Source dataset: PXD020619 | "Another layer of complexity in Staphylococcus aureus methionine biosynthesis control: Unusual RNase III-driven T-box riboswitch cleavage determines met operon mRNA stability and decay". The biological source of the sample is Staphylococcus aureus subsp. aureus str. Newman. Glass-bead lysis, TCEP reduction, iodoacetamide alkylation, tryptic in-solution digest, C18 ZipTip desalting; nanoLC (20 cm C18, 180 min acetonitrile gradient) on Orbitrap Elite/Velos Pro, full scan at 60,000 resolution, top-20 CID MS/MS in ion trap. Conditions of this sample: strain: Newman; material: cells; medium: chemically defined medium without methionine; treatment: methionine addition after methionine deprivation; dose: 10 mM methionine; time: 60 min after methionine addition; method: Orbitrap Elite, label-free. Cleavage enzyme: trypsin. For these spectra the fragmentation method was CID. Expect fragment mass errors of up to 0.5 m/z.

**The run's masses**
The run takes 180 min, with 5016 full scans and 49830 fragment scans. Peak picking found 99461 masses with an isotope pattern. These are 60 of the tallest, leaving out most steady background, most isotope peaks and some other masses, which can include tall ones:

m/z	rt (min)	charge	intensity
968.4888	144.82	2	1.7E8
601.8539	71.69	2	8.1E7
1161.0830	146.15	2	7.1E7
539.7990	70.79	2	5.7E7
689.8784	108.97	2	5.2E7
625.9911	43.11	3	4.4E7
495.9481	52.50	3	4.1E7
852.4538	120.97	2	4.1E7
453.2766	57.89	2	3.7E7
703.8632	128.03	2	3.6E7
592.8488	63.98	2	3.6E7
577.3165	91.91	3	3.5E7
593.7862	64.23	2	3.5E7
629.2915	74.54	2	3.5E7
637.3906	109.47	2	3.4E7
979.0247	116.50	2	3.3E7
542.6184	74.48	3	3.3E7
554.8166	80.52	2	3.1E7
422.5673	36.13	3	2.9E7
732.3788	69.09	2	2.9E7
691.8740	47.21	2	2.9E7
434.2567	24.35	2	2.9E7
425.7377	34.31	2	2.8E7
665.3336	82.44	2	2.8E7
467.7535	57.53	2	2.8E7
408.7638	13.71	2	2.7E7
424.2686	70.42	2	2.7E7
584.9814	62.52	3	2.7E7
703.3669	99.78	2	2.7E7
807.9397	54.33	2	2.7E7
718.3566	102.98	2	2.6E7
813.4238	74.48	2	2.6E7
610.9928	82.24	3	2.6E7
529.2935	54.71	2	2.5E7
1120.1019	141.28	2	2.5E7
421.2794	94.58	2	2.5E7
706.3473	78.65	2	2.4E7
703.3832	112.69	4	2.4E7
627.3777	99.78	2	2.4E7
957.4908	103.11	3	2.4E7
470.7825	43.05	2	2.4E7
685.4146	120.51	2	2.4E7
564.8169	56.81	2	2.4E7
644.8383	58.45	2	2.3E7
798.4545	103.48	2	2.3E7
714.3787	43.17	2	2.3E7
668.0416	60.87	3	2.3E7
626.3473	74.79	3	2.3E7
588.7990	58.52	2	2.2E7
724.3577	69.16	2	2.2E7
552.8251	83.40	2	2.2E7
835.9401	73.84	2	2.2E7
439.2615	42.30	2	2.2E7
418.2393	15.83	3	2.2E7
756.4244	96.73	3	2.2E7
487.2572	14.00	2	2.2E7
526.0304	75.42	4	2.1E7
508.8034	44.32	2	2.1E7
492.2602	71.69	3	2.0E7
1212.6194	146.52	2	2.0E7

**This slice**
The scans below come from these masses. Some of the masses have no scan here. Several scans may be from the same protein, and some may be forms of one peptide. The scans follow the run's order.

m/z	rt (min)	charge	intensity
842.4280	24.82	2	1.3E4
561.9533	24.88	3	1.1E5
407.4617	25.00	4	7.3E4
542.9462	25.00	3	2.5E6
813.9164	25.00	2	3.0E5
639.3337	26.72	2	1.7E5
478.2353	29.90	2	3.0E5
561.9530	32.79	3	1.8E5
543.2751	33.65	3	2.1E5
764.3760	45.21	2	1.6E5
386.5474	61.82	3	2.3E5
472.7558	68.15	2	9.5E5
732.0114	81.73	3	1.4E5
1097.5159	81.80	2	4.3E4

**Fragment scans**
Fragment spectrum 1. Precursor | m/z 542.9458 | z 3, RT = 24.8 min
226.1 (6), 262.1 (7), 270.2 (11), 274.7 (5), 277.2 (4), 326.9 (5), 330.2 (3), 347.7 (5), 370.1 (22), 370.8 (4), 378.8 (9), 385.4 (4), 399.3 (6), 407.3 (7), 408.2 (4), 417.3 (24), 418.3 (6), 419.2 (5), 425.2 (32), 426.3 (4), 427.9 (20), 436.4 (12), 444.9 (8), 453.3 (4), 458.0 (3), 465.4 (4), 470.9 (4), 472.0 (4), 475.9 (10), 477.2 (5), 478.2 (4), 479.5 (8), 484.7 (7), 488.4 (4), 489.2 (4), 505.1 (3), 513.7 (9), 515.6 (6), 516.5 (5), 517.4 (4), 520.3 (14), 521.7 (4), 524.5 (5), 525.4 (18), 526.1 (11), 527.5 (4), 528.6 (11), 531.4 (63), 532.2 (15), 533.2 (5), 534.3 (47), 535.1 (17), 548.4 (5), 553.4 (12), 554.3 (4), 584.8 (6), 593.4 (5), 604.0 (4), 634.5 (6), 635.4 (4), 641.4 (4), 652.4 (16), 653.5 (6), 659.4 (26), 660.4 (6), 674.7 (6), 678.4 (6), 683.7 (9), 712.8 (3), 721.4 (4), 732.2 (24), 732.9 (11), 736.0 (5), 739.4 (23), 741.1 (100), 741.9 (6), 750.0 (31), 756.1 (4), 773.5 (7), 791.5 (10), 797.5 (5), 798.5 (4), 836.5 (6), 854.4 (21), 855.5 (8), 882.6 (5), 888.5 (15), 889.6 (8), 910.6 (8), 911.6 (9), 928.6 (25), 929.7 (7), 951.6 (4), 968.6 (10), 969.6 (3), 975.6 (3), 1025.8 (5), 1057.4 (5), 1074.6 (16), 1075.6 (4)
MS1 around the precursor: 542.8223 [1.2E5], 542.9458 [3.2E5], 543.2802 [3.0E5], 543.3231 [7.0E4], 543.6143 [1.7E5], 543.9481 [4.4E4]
Peak labels: 262.1: y2 +DK; 425.2: y3 +Y; 553.4: y4 +K; 652.4: y5 +V; 739.4: y6 +S; 370.1: y6^2; 854.4: y7 +D; 427.9: y7^2; 968.6: y8 +N; 736.0: y12^2; 270.2: b2 +RL; 417.3: b3 +F; 531.4: b4 +N; 659.4: b5 +Q; 773.5: b6 +N; 888.5: b7 +D; 975.6: b8 +S; 1074.6: b9 +V; 683.7: b11^2 +KY; 741.1: b12^2 +D; 475.9: y8-H2O^2; 399.3: b3-H2O; 418.3: b3 isotope; 426.3: y3 isotope; 532.2: b4 isotope; 554.3: y4 isotope; 653.5: y5 isotope; 660.4: b5 isotope; 855.5: y7 isotope; 889.6: b7 isotope; 969.6: y8 isotope; 1075.6: b9 isotope
Suggested sequence: RLFNQNDSVKYDK (0.99)
From: 5-methyltetrahydropteroyltriglutamate--homocysteine methyltransferase (metE, A6QE38)

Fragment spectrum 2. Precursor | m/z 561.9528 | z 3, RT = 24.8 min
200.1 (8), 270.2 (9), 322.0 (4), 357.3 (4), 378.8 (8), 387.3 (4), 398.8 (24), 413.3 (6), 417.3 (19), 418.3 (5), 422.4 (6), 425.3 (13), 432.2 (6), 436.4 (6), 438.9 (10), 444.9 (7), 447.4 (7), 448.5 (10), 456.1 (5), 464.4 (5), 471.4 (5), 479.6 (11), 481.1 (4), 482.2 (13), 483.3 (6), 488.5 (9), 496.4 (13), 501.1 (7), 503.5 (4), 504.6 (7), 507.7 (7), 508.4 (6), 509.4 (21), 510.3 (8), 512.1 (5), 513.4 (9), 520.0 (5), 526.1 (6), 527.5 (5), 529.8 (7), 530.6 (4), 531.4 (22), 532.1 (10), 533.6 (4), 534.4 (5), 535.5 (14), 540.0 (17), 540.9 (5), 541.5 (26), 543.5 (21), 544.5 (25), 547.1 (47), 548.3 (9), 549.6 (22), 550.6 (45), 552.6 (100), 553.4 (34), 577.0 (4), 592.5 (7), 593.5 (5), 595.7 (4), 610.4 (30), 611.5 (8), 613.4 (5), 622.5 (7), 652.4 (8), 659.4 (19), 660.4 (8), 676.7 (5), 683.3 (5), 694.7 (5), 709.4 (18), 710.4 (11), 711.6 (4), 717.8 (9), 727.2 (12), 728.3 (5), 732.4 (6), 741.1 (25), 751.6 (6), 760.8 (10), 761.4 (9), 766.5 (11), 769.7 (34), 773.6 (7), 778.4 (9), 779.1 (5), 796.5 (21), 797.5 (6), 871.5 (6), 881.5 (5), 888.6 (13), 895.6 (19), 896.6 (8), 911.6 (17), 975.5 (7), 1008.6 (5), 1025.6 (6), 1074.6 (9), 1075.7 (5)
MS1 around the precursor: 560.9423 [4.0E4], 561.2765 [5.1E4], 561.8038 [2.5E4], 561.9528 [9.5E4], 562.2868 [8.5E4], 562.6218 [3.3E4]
Peak labels: 482.2: y3 +YD[Carbamidomethyl]K; 610.4: y4 +K; 709.4: y5 +V; 796.5: y6 +S; 398.8: y6^2; 911.6: y7 +D; 1025.6: y8 +N; 270.2: b2 +RL; 417.3: b3 +F; 531.4: b4 +N; 659.4: b5 +Q; 773.6: b6 +N; 387.3: b6^2; 888.6: b7 +D; 444.9: b7^2; 975.5: b8 +S; 488.5: b8^2; 1074.6: b9 +V; 769.7: b12^2 +KYD[Carbamidomethyl]; 418.3: b3 isotope; 611.5: y4 isotope; 660.4: b5 isotope; 710.4: y5 isotope; 797.5: y6 isotope; 1075.7: b9 isotope
Suggested sequence: RLFNQNDSVKYD[Carbamidomethyl]K (0.35) / RLFNQNDSVK[Carbamidomethyl]YDK (0.30) / RLFNQNDSVKYDK[Carbamidomethyl] (0.10)
The fragments leave the site open.
From: 5-methyltetrahydropteroyltriglutamate--homocysteine methyltransferase (metE, A6QE38), if the peptide is right

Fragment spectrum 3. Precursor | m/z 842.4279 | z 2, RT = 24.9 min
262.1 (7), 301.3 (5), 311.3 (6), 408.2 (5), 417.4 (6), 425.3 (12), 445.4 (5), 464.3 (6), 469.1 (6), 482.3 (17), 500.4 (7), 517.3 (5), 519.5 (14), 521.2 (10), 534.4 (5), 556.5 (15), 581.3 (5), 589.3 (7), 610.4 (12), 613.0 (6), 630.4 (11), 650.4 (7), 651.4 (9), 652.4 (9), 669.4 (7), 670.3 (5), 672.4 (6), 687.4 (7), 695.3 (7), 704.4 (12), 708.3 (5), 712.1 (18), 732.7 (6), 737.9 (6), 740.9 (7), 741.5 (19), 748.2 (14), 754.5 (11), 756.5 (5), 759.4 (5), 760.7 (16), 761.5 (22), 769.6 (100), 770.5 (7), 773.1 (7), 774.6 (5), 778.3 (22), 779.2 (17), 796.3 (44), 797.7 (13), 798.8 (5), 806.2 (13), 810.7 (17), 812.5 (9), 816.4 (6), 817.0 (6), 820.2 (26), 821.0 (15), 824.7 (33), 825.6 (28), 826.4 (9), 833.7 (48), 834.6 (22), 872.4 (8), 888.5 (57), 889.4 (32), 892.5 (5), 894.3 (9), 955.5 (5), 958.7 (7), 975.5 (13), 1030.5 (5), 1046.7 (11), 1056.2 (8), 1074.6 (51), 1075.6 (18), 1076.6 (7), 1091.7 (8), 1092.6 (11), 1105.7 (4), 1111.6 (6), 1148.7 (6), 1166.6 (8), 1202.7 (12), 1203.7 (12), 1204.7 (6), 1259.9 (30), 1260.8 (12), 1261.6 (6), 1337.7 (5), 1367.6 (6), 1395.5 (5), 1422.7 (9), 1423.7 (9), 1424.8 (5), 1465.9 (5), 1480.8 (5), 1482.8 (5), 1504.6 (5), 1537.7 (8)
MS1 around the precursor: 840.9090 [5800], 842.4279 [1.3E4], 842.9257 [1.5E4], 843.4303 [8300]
Compared with scan 1, this peptide measures about 57.03 Da heavier. Recurring here: scan 1's b3, b7, b8, b9, y2 and y3. Shifted by that mass, divided by the ion's charge: scan 1's b11^2 to 712.1, b12^2 to 769.6, y4 to 610.4, y6 to 796.3.
Peak labels: 262.1: y2 +DK; 425.3: y3 +Y; 610.4: y4 +K[Carbamidomethyl]; 796.3: y6 +SV; 417.4: b3 +RLF; 888.5: b7; 975.5: b8 +S; 1074.6: b9 +V; 1259.9: b10 +K[Carbamidomethyl]; 630.4: b10^2; 1422.7: b11 +Y; 712.1: b11^2; 1537.7: b12 +D; 769.6: b12^2; 408.2: y3-NH3; 756.5: b6-NH3; 833.7: precursor-H2O^2; 889.4: b7 isotope; 1075.6: b9 isotope; 1260.8: b10 isotope; 1423.7: b11 isotope
Suggested sequence: RLFNQNDSVK[Carbamidomethyl]YDK (0.90)
From: 5-methyltetrahydropteroyltriglutamate--homocysteine methyltransferase (metE, A6QE38)

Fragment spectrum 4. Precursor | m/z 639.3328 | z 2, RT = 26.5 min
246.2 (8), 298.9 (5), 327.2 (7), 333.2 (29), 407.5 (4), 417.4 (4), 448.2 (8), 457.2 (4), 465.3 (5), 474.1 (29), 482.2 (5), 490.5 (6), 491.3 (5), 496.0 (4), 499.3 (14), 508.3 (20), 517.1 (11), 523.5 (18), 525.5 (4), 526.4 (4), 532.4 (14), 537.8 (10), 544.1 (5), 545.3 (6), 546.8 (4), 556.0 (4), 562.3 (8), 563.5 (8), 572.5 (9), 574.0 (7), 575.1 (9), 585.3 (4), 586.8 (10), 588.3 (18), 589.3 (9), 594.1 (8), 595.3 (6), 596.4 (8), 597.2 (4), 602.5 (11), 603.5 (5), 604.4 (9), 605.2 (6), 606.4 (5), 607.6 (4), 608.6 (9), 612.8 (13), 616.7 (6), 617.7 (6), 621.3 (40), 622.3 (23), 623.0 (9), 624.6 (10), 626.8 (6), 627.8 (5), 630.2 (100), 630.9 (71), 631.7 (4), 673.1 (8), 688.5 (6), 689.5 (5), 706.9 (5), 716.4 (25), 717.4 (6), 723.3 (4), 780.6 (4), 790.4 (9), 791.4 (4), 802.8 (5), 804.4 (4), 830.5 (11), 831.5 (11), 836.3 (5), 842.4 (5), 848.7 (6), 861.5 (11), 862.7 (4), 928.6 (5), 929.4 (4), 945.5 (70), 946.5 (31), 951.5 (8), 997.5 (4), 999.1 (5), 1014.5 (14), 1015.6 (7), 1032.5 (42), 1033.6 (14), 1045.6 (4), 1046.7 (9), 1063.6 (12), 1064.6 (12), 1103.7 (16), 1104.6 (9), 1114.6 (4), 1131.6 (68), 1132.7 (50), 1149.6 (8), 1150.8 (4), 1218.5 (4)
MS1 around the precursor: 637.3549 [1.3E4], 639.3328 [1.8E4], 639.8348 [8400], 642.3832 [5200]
Peak labels: 246.2: y2 +VK; 333.2: y3 +S; 448.2: y4 +D; 562.3: y5 +N; 804.4: y7 +NQ; 951.5: y8 +F; 327.2: b2 +[Carbamidomethyl]-RL; 588.3: b4 +FN; 716.4: b5 +Q; 830.5: b6 +N; 945.5: b7 +D; 1032.5: b8 +S; 1131.6: b9 +V; 545.3: y5-NH3; 1014.5: b8-H2O; 1114.6: b9-NH3; 630.2: precursor-H2O^2; 589.3: b4 isotope; 717.4: b5 isotope; 946.5: b7 isotope; 1033.6: b8 isotope; 1132.7: b9 isotope
Suggested sequence: [Carbamidomethyl]-RLFNQNDSVK (0.85)
From: 5-methyltetrahydropteroyltriglutamate--homocysteine methyltransferase (metE, A6QE38)

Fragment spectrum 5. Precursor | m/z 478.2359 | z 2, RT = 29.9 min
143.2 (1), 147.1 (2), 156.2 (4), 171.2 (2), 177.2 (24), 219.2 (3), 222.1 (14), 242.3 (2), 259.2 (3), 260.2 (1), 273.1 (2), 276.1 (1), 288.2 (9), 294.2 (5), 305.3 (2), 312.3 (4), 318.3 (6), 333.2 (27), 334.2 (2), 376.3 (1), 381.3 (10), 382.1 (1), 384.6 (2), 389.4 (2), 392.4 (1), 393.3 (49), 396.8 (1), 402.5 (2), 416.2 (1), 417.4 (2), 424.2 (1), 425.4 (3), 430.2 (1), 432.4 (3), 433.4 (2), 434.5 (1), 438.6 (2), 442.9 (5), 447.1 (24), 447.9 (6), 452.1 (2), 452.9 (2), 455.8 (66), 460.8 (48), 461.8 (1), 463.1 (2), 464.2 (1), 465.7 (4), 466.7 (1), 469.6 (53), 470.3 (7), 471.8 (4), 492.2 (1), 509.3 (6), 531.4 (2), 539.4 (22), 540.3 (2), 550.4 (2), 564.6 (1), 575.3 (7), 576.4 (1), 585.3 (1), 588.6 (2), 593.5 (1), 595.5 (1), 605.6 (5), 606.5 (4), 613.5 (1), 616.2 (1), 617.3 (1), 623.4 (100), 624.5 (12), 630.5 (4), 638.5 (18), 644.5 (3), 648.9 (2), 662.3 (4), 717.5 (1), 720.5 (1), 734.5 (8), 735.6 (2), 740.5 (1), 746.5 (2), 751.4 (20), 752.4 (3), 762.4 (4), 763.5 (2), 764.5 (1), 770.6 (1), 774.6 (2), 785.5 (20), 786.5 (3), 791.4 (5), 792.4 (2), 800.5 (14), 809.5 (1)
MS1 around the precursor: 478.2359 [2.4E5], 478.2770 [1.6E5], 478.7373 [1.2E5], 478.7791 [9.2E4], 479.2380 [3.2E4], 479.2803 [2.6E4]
Peak labels: 294.2: y2 +FK; 381.3: y3 +S; 509.3: y4 +Q; 623.4: y5 +N; 312.3: y5^2; 751.4: y6 +Q; 333.2: b2 +[Carbamidomethyl]-FQ; 447.1: b3 +N; 575.3: b4 +Q; 662.3: b5 +S; 734.5: y6-NH3; 791.4: b6-H2O; 177.2: a1; 469.6: precursor-H2O^2; 382.1: y3 isotope; 576.4: b4 isotope; 624.5: y5 isotope; 735.6: y6-NH3 isotope; 752.4: y6 isotope
Suggested sequence: [Carbamidomethyl]-FQNQSFK (0.90)
From: 5-methyltetrahydropteroyltriglutamate--homocysteine methyltransferase (metE, A6QE38)

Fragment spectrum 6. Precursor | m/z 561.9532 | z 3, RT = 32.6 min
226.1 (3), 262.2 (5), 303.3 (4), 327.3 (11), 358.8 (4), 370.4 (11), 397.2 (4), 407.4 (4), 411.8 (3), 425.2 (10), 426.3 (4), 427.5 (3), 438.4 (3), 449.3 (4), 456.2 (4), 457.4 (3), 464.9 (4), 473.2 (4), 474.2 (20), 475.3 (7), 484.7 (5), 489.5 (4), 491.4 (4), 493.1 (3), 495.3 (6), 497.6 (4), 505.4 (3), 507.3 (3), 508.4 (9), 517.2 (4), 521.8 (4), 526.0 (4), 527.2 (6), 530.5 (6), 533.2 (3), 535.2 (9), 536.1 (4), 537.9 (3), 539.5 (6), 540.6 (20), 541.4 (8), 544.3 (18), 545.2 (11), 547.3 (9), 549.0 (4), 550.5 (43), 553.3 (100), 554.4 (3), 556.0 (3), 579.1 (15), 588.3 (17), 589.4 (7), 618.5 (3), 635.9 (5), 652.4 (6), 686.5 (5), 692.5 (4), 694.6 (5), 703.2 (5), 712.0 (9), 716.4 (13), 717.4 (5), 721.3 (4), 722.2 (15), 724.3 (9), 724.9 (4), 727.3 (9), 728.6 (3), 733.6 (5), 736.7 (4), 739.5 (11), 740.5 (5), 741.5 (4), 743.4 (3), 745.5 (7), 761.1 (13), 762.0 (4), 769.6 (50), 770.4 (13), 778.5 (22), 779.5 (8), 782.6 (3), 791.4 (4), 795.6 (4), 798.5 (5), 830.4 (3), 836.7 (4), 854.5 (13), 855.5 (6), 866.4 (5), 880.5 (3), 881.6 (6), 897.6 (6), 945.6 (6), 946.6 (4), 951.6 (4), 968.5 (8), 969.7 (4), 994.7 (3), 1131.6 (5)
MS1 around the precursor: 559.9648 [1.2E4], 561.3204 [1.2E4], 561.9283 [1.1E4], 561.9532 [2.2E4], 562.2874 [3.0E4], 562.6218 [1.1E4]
The same neutral mass as scan 3, in a different charge state, but 8 min later. A modification may sit on another residue here, which would move the fragments between the two sites. The peaks in common include that scan's b11^2, b12^2, y2 and y3.
Peak labels: 262.2: y2 +DK; 425.2: y3 +Y; 553.3: y4 +K; 652.4: y5 +V; 739.5: y6 +S; 370.4: y6^2; 854.5: y7 +D; 968.5: y8 +N; 327.3: b2 +[Carbamidomethyl]-RL; 474.2: b3 +F; 588.3: b4 +N; 716.4: b5 +Q; 830.4: b6 +N; 945.6: b7 +D; 1131.6: b9 +SV; 712.0: b11^2 +KY; 769.6: b12^2 +D; 535.2: y4-H2O; 426.3: y3 isotope; 475.3: b3 isotope; 536.1: y4-H2O isotope; 554.4: y4 isotope; 589.4: b4 isotope; 717.4: b5 isotope; 740.5: y6 isotope; 855.5: y7 isotope; 946.6: b7 isotope; 969.7: y8 isotope
Suggested sequence: [Carbamidomethyl]-RLFNQNDSVKYDK (0.70)
From: 5-methyltetrahydropteroyltriglutamate--homocysteine methyltransferase (metE, A6QE38), if the peptide is right

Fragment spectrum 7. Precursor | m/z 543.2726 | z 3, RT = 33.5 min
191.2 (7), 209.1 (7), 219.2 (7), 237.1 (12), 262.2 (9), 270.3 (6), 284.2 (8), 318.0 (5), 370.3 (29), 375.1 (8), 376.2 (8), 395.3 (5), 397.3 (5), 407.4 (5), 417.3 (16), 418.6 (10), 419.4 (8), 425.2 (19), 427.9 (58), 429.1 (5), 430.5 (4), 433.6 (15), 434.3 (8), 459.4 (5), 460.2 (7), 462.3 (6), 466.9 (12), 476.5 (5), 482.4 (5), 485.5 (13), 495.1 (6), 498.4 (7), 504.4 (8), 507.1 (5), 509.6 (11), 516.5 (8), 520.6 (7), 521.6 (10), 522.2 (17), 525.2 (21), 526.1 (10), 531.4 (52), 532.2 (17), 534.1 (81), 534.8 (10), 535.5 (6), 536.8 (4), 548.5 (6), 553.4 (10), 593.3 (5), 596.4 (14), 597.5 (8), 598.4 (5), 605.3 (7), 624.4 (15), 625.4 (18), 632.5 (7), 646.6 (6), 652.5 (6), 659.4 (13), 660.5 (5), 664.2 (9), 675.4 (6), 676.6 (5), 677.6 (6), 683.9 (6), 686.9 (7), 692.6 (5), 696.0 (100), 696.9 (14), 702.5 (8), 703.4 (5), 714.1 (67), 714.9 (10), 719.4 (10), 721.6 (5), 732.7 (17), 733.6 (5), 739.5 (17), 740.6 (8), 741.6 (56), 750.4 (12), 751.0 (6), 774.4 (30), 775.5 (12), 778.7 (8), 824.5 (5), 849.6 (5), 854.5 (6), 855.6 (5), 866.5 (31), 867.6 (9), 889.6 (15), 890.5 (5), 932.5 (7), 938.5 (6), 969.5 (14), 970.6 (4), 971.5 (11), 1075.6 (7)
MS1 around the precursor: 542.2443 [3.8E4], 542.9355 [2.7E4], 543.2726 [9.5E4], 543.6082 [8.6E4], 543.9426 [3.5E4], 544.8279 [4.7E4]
Compared with scan 1, the neutral mass is about 0.98 Da heavier. Shared peaks include scan 1's y2, y3, y4, y5, y6, y6^2, y7 and y7^2.
Peak labels: 262.2: y2 +DK; 425.2: y3 +Y; 553.4: y4 +K; 652.5: y5 +V; 739.5: y6 +S; 370.3: y6^2; 854.5: y7 +D; 427.9: y7^2; 969.5: y8 +N[Deamidated]; 485.5: y8^2; 270.3: b2 +RL; 417.3: b3 +F; 531.4: b4 +N; 659.4: b5 +Q; 774.4: b6 +N[Deamidated]; 889.6: b7 +D; 1075.6: b9 +SV; 683.9: b11^2 +KY; 741.6: b12^2 +D; 660.5: b5 isotope; 740.6: y6 isotope; 775.5: b6 isotope; 890.5: b7 isotope; 970.6: y8 isotope
Suggested sequence: RLFNQN[Deamidated]DSVKYDK (0.95)
From: 5-methyltetrahydropteroyltriglutamate--homocysteine methyltransferase (metE, A6QE38)

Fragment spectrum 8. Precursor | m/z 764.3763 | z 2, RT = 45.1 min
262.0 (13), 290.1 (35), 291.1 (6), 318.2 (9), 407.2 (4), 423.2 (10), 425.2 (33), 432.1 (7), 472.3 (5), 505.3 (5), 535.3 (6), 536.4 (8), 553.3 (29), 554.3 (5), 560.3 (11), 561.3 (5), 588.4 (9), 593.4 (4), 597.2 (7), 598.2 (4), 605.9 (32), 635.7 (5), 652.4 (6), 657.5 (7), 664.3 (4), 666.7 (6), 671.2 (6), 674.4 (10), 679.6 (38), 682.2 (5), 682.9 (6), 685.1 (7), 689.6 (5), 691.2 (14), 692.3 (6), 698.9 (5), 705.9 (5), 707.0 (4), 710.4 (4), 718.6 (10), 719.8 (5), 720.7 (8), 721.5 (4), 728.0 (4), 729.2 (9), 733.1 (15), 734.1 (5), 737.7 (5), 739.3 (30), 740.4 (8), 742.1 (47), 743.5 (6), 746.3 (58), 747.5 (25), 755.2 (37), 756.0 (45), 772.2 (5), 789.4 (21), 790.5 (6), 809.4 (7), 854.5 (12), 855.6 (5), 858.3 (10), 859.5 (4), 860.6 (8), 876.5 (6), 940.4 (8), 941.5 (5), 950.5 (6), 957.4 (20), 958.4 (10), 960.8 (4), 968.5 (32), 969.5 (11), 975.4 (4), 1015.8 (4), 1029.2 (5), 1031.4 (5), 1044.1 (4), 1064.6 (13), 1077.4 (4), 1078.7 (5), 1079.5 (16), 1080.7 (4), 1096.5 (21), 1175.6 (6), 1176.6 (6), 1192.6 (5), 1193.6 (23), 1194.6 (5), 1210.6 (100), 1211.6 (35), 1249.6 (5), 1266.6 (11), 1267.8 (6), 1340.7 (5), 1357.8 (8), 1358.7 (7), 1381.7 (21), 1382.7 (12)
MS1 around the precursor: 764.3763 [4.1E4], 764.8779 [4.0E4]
Relative to scan 1, this peptide measures about 99.08 Da lighter. Shared peaks include that scan's y2, y3, y4, y5, y6, y7 and y8. Moved by the same mass: that scan's b3 to 318.2 (b2 here), b4 to 432.1 (b3 here), b5 to 560.3 (b4 here), b6 to 674.4 (b5 here), b7 to 789.4 (b6 here).
Peak labels: 262.0: y2 +DK; 425.2: y3 +Y; 553.3: y4 +K; 652.4: y5 +V; 739.3: y6 +S; 854.5: y7 +D; 968.5: y8 +N; 1096.5: y9 +Q; 1210.6: y10 +N; 605.9: y10^2; 679.6: y11^2 +F; 318.2: b2 +[Carbamidomethyl]-LF; 432.1: b3 +N; 560.3: b4 +Q; 674.4: b5 +N; 789.4: b6 +D; 876.5: b7 +S; 975.4: b8 +V; 1266.6: b10 +KY; 1381.7: b11 +D; 407.2: y3-H2O; 535.3: y4-H2O; 536.4: y4-NH3; 950.5: y8-H2O; 1078.7: y9-H2O; 1079.5: y9-NH3; 1192.6: y10-H2O; 1193.6: y10-NH3; 858.3: b7-H2O; 957.4: b8-H2O; 1249.6: b10-NH3; 290.1: a2; 755.2: precursor-H2O^2; 554.3: y4 isotope; 561.3: b4 isotope; 740.4: y6 isotope; 790.5: b6 isotope; 855.6: y7 isotope; 958.4: b8-H2O isotope; 969.5: y8 isotope; 1080.7: y9-NH3 isotope; 1194.6: y10-NH3 isotope; 1211.6: y10 isotope; 1382.7: b11 isotope
Suggested sequence: [Carbamidomethyl]-LFNQNDSVKYDK (0.85)
From: 5-methyltetrahydropteroyltriglutamate--homocysteine methyltransferase (metE, A6QE38)

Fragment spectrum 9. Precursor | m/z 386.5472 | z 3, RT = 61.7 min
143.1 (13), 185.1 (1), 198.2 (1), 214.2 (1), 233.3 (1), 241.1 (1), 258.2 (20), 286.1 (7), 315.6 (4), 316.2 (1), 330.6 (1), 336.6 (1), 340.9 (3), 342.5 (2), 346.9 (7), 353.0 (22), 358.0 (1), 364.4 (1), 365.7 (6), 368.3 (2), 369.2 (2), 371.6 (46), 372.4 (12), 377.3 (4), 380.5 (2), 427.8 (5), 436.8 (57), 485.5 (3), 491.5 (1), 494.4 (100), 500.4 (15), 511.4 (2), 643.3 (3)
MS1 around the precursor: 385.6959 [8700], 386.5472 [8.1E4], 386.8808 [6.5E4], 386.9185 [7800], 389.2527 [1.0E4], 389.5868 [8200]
Peak labels: 315.6: y5^2; 436.8: y7^2 +EL; 494.4: y8^2 +D; 286.1: b2 +[Carbamidomethyl]-LD; 643.3: b5 +ELD; 427.8: y7-H2O^2; 143.1: a1; 258.2: y4^2 or a2
Suggested sequence: [Carbamidomethyl]-LDELDALRR (0.80)
From: 5-methyltetrahydropteroyltriglutamate--homocysteine methyltransferase (metE, A6QE38), if the peptide is right

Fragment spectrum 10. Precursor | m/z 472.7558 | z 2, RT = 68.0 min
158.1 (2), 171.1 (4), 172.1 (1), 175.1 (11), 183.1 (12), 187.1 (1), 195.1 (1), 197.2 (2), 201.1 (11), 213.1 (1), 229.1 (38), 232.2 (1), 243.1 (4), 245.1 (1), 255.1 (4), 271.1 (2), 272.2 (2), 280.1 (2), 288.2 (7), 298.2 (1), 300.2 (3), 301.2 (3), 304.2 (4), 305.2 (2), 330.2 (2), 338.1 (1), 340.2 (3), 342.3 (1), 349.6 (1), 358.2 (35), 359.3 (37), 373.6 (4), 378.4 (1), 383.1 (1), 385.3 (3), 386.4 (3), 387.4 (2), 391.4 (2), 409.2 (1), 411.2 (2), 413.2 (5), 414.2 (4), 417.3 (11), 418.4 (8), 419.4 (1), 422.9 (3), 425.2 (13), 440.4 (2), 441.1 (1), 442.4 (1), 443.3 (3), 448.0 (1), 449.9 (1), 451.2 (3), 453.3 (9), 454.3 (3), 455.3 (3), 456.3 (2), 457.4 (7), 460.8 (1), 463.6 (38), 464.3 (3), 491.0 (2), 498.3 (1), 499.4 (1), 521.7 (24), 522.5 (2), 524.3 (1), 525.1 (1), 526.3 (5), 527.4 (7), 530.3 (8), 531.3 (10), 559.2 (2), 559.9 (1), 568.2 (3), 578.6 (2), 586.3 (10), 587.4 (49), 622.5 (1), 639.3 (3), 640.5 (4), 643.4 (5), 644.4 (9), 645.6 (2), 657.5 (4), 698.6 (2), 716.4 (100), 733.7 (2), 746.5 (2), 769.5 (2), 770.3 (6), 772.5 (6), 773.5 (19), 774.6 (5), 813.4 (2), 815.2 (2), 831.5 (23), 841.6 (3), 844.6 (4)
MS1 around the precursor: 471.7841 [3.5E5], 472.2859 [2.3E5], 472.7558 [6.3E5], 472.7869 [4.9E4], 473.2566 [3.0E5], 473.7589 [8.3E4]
Peak labels: 175.1: y1 +R; 288.2: y2 +L; 359.3: y3 +A; 587.4: y5 +LD; 716.4: y6 +E; 831.5: y7 +D; 229.1: b2 +LD; 358.2: b3 +E; 586.3: b5 +LD; 657.5: b6 +A; 770.3: b7 +L; 457.4: y4-NH3; 340.2: b3-H2O; 453.3: b4-H2O; 639.3: b6-H2O; 201.1: a2; 330.2: a3; 443.3: a4; 463.6: precursor-H2O^2; 454.3: b4-H2O isotope
Suggested sequence: LDELDALR (0.99)
From: 5-methyltetrahydropteroyltriglutamate--homocysteine methyltransferase (metE, A6QE38)

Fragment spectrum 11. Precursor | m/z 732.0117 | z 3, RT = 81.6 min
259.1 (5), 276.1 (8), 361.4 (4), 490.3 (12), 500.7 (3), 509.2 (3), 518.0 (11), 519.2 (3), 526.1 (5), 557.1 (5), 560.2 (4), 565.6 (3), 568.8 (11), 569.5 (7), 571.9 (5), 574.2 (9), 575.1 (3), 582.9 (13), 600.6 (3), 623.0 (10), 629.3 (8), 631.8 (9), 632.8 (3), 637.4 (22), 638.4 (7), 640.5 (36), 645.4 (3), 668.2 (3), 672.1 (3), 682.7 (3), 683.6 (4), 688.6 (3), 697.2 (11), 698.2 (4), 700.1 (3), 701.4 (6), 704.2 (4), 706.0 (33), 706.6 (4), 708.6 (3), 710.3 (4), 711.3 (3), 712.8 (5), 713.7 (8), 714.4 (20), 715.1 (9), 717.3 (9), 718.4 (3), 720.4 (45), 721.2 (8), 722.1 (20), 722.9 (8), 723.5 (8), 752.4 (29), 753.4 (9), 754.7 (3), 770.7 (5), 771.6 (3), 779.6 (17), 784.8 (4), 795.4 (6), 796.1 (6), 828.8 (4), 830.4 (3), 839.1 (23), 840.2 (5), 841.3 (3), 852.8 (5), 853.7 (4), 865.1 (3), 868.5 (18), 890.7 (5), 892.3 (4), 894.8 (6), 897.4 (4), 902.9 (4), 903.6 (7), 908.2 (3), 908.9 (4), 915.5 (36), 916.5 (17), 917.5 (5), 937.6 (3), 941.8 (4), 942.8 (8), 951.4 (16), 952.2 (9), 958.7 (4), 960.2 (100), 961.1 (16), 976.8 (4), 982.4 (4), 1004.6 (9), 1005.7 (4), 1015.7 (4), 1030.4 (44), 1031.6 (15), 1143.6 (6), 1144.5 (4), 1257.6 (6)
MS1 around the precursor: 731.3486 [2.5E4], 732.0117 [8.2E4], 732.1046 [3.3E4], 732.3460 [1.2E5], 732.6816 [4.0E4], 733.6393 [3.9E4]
Peak labels: 490.3: y4; 637.4: y5 +F; 915.5: y7 +YD; 1030.4: y8 +D; 1143.6: y9 +L; 1257.6: y10 +N; 629.3: y10^2; 795.4: y12^2 +FK[Carbamidomethyl]; 839.1: y13^2 +S; 960.2: y15^2 +NQ; 276.1: b2 +FQ; 937.6: b7; 582.9: b9^2 +NL; 640.5: b10^2 +D; 779.6: b12^2 +YD; 897.4: y7-H2O; 259.1: b2-NH3; 631.8: b10-NH3^2 or b10-H2O^2; 722.1: y11^2 or b11^2; 752.4: y6 or b6; 638.4: y5 isotope; 916.5: y7 isotope; 1031.6: y8 isotope; 1144.5: y9 isotope
Suggested sequence: FQNQSFK[Carbamidomethyl]NLDYDFESVR (0.75)
From: 5-methyltetrahydropteroyltriglutamate--homocysteine methyltransferase (metE, A6QE38), if the peptide is right

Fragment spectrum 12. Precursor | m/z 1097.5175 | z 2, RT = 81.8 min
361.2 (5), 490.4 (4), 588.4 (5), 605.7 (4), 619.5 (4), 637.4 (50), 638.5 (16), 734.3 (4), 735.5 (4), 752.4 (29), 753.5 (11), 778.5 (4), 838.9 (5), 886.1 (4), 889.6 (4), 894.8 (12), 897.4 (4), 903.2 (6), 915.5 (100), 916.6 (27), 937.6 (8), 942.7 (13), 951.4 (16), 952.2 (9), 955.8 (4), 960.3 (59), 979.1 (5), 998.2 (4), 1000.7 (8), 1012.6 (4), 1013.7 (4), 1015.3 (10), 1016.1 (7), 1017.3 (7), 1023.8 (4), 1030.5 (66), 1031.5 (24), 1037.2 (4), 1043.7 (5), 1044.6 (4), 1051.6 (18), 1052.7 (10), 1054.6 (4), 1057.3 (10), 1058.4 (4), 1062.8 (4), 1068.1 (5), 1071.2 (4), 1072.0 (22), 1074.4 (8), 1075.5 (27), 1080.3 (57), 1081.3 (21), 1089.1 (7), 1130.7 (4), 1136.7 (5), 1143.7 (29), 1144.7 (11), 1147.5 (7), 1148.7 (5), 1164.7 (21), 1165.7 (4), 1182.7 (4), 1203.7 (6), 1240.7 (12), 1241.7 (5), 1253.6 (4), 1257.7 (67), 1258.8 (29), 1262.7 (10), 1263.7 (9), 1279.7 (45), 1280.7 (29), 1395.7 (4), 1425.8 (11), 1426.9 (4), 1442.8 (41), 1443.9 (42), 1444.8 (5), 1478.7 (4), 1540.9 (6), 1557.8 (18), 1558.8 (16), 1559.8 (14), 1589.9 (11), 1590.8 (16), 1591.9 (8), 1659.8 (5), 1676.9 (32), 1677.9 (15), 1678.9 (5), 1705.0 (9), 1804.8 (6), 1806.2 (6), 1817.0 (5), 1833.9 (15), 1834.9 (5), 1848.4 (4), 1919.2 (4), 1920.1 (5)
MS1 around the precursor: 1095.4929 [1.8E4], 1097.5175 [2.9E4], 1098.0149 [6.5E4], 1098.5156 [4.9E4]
Peak labels: 490.4: y4; 637.4: y5 +F; 915.5: y7 +YD; 1030.5: y8 +D; 1143.7: y9 +L; 1257.7: y10 +N; 1442.8: y11 +K[Carbamidomethyl]; 1589.9: y12 +F; 1676.9: y13 +S; 838.9: y13^2; 903.2: y14^2 +Q; 960.3: y15^2 +N; 937.6: b7; 1051.6: b8 +N; 1164.7: b9 +L; 1279.7: b10 +D; 1557.8: b12 +YD; 1833.9: b14 +FE; 897.4: y7-H2O; 1012.6: y8-H2O; 1659.8: y13-NH3; 588.4: b5-NH3; 1262.7: b10-NH3; 1540.9: b12-NH3; 1817.0: b14-NH3; 1136.7: a9; 752.4: b6 or y6; 1425.8: y11-NH3 or b11-NH3; 638.5: y5 isotope; 916.6: y7 isotope; 1031.5: y8 isotope; 1052.7: b8 isotope; 1144.7: y9 isotope; 1165.7: b9 isotope; 1258.8: y10 isotope; 1263.7: b10-NH3 isotope; 1280.7: b10 isotope; 1443.9: y11 isotope; 1558.8: b12 isotope; 1677.9: y13 isotope; 1834.9: b14 isotope
Suggested sequence: FQNQSFK[Carbamidomethyl]NLDYDFESVR (0.75)
From: 5-methyltetrahydropteroyltriglutamate--homocysteine methyltransferase (metE, A6QE38), if the peptide is right

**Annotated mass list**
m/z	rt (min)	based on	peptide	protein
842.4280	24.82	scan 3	RLFNQNDSVK[Carbamidomethyl]YDK	metE
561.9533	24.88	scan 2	RLFNQNDSVKYD[Carbamidomethyl]K (only a guess)	metE, if the peptide is right
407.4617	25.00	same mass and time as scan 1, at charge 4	RLFNQNDSVKYDK	metE
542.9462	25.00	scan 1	RLFNQNDSVKYDK	metE
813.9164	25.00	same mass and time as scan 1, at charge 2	RLFNQNDSVKYDK	metE
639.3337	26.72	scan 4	[Carbamidomethyl]-RLFNQNDSVK	metE
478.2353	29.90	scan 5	[Carbamidomethyl]-FQNQSFK	metE
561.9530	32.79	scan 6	[Carbamidomethyl]-RLFNQNDSVKYDK (uncertain)	metE, if the peptide is right
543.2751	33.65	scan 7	RLFNQN[Deamidated]DSVKYDK	metE
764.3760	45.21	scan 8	[Carbamidomethyl]-LFNQNDSVKYDK	metE
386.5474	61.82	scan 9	[Carbamidomethyl]-LDELDALRR (uncertain)	metE, if the peptide is right
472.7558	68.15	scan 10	LDELDALR	metE
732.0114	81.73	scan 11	FQNQSFK[Carbamidomethyl]NLDYDFESVR (uncertain)	metE, if the peptide is right
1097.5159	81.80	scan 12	FQNQSFK[Carbamidomethyl]NLDYDFESVR (uncertain)	metE, if the peptide is right

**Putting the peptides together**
- Scans 1, 3, 4, 5, 7, 8 and 10: 5 peptides of 5-methyltetrahydropteroyltriglutamate--homocysteine methyltransferase (metE, A6QE38). These scans cover residues 348-368 and 376-382 of its 742 residues. Scans 2, 6, 9, 11 and 12 may belong here too.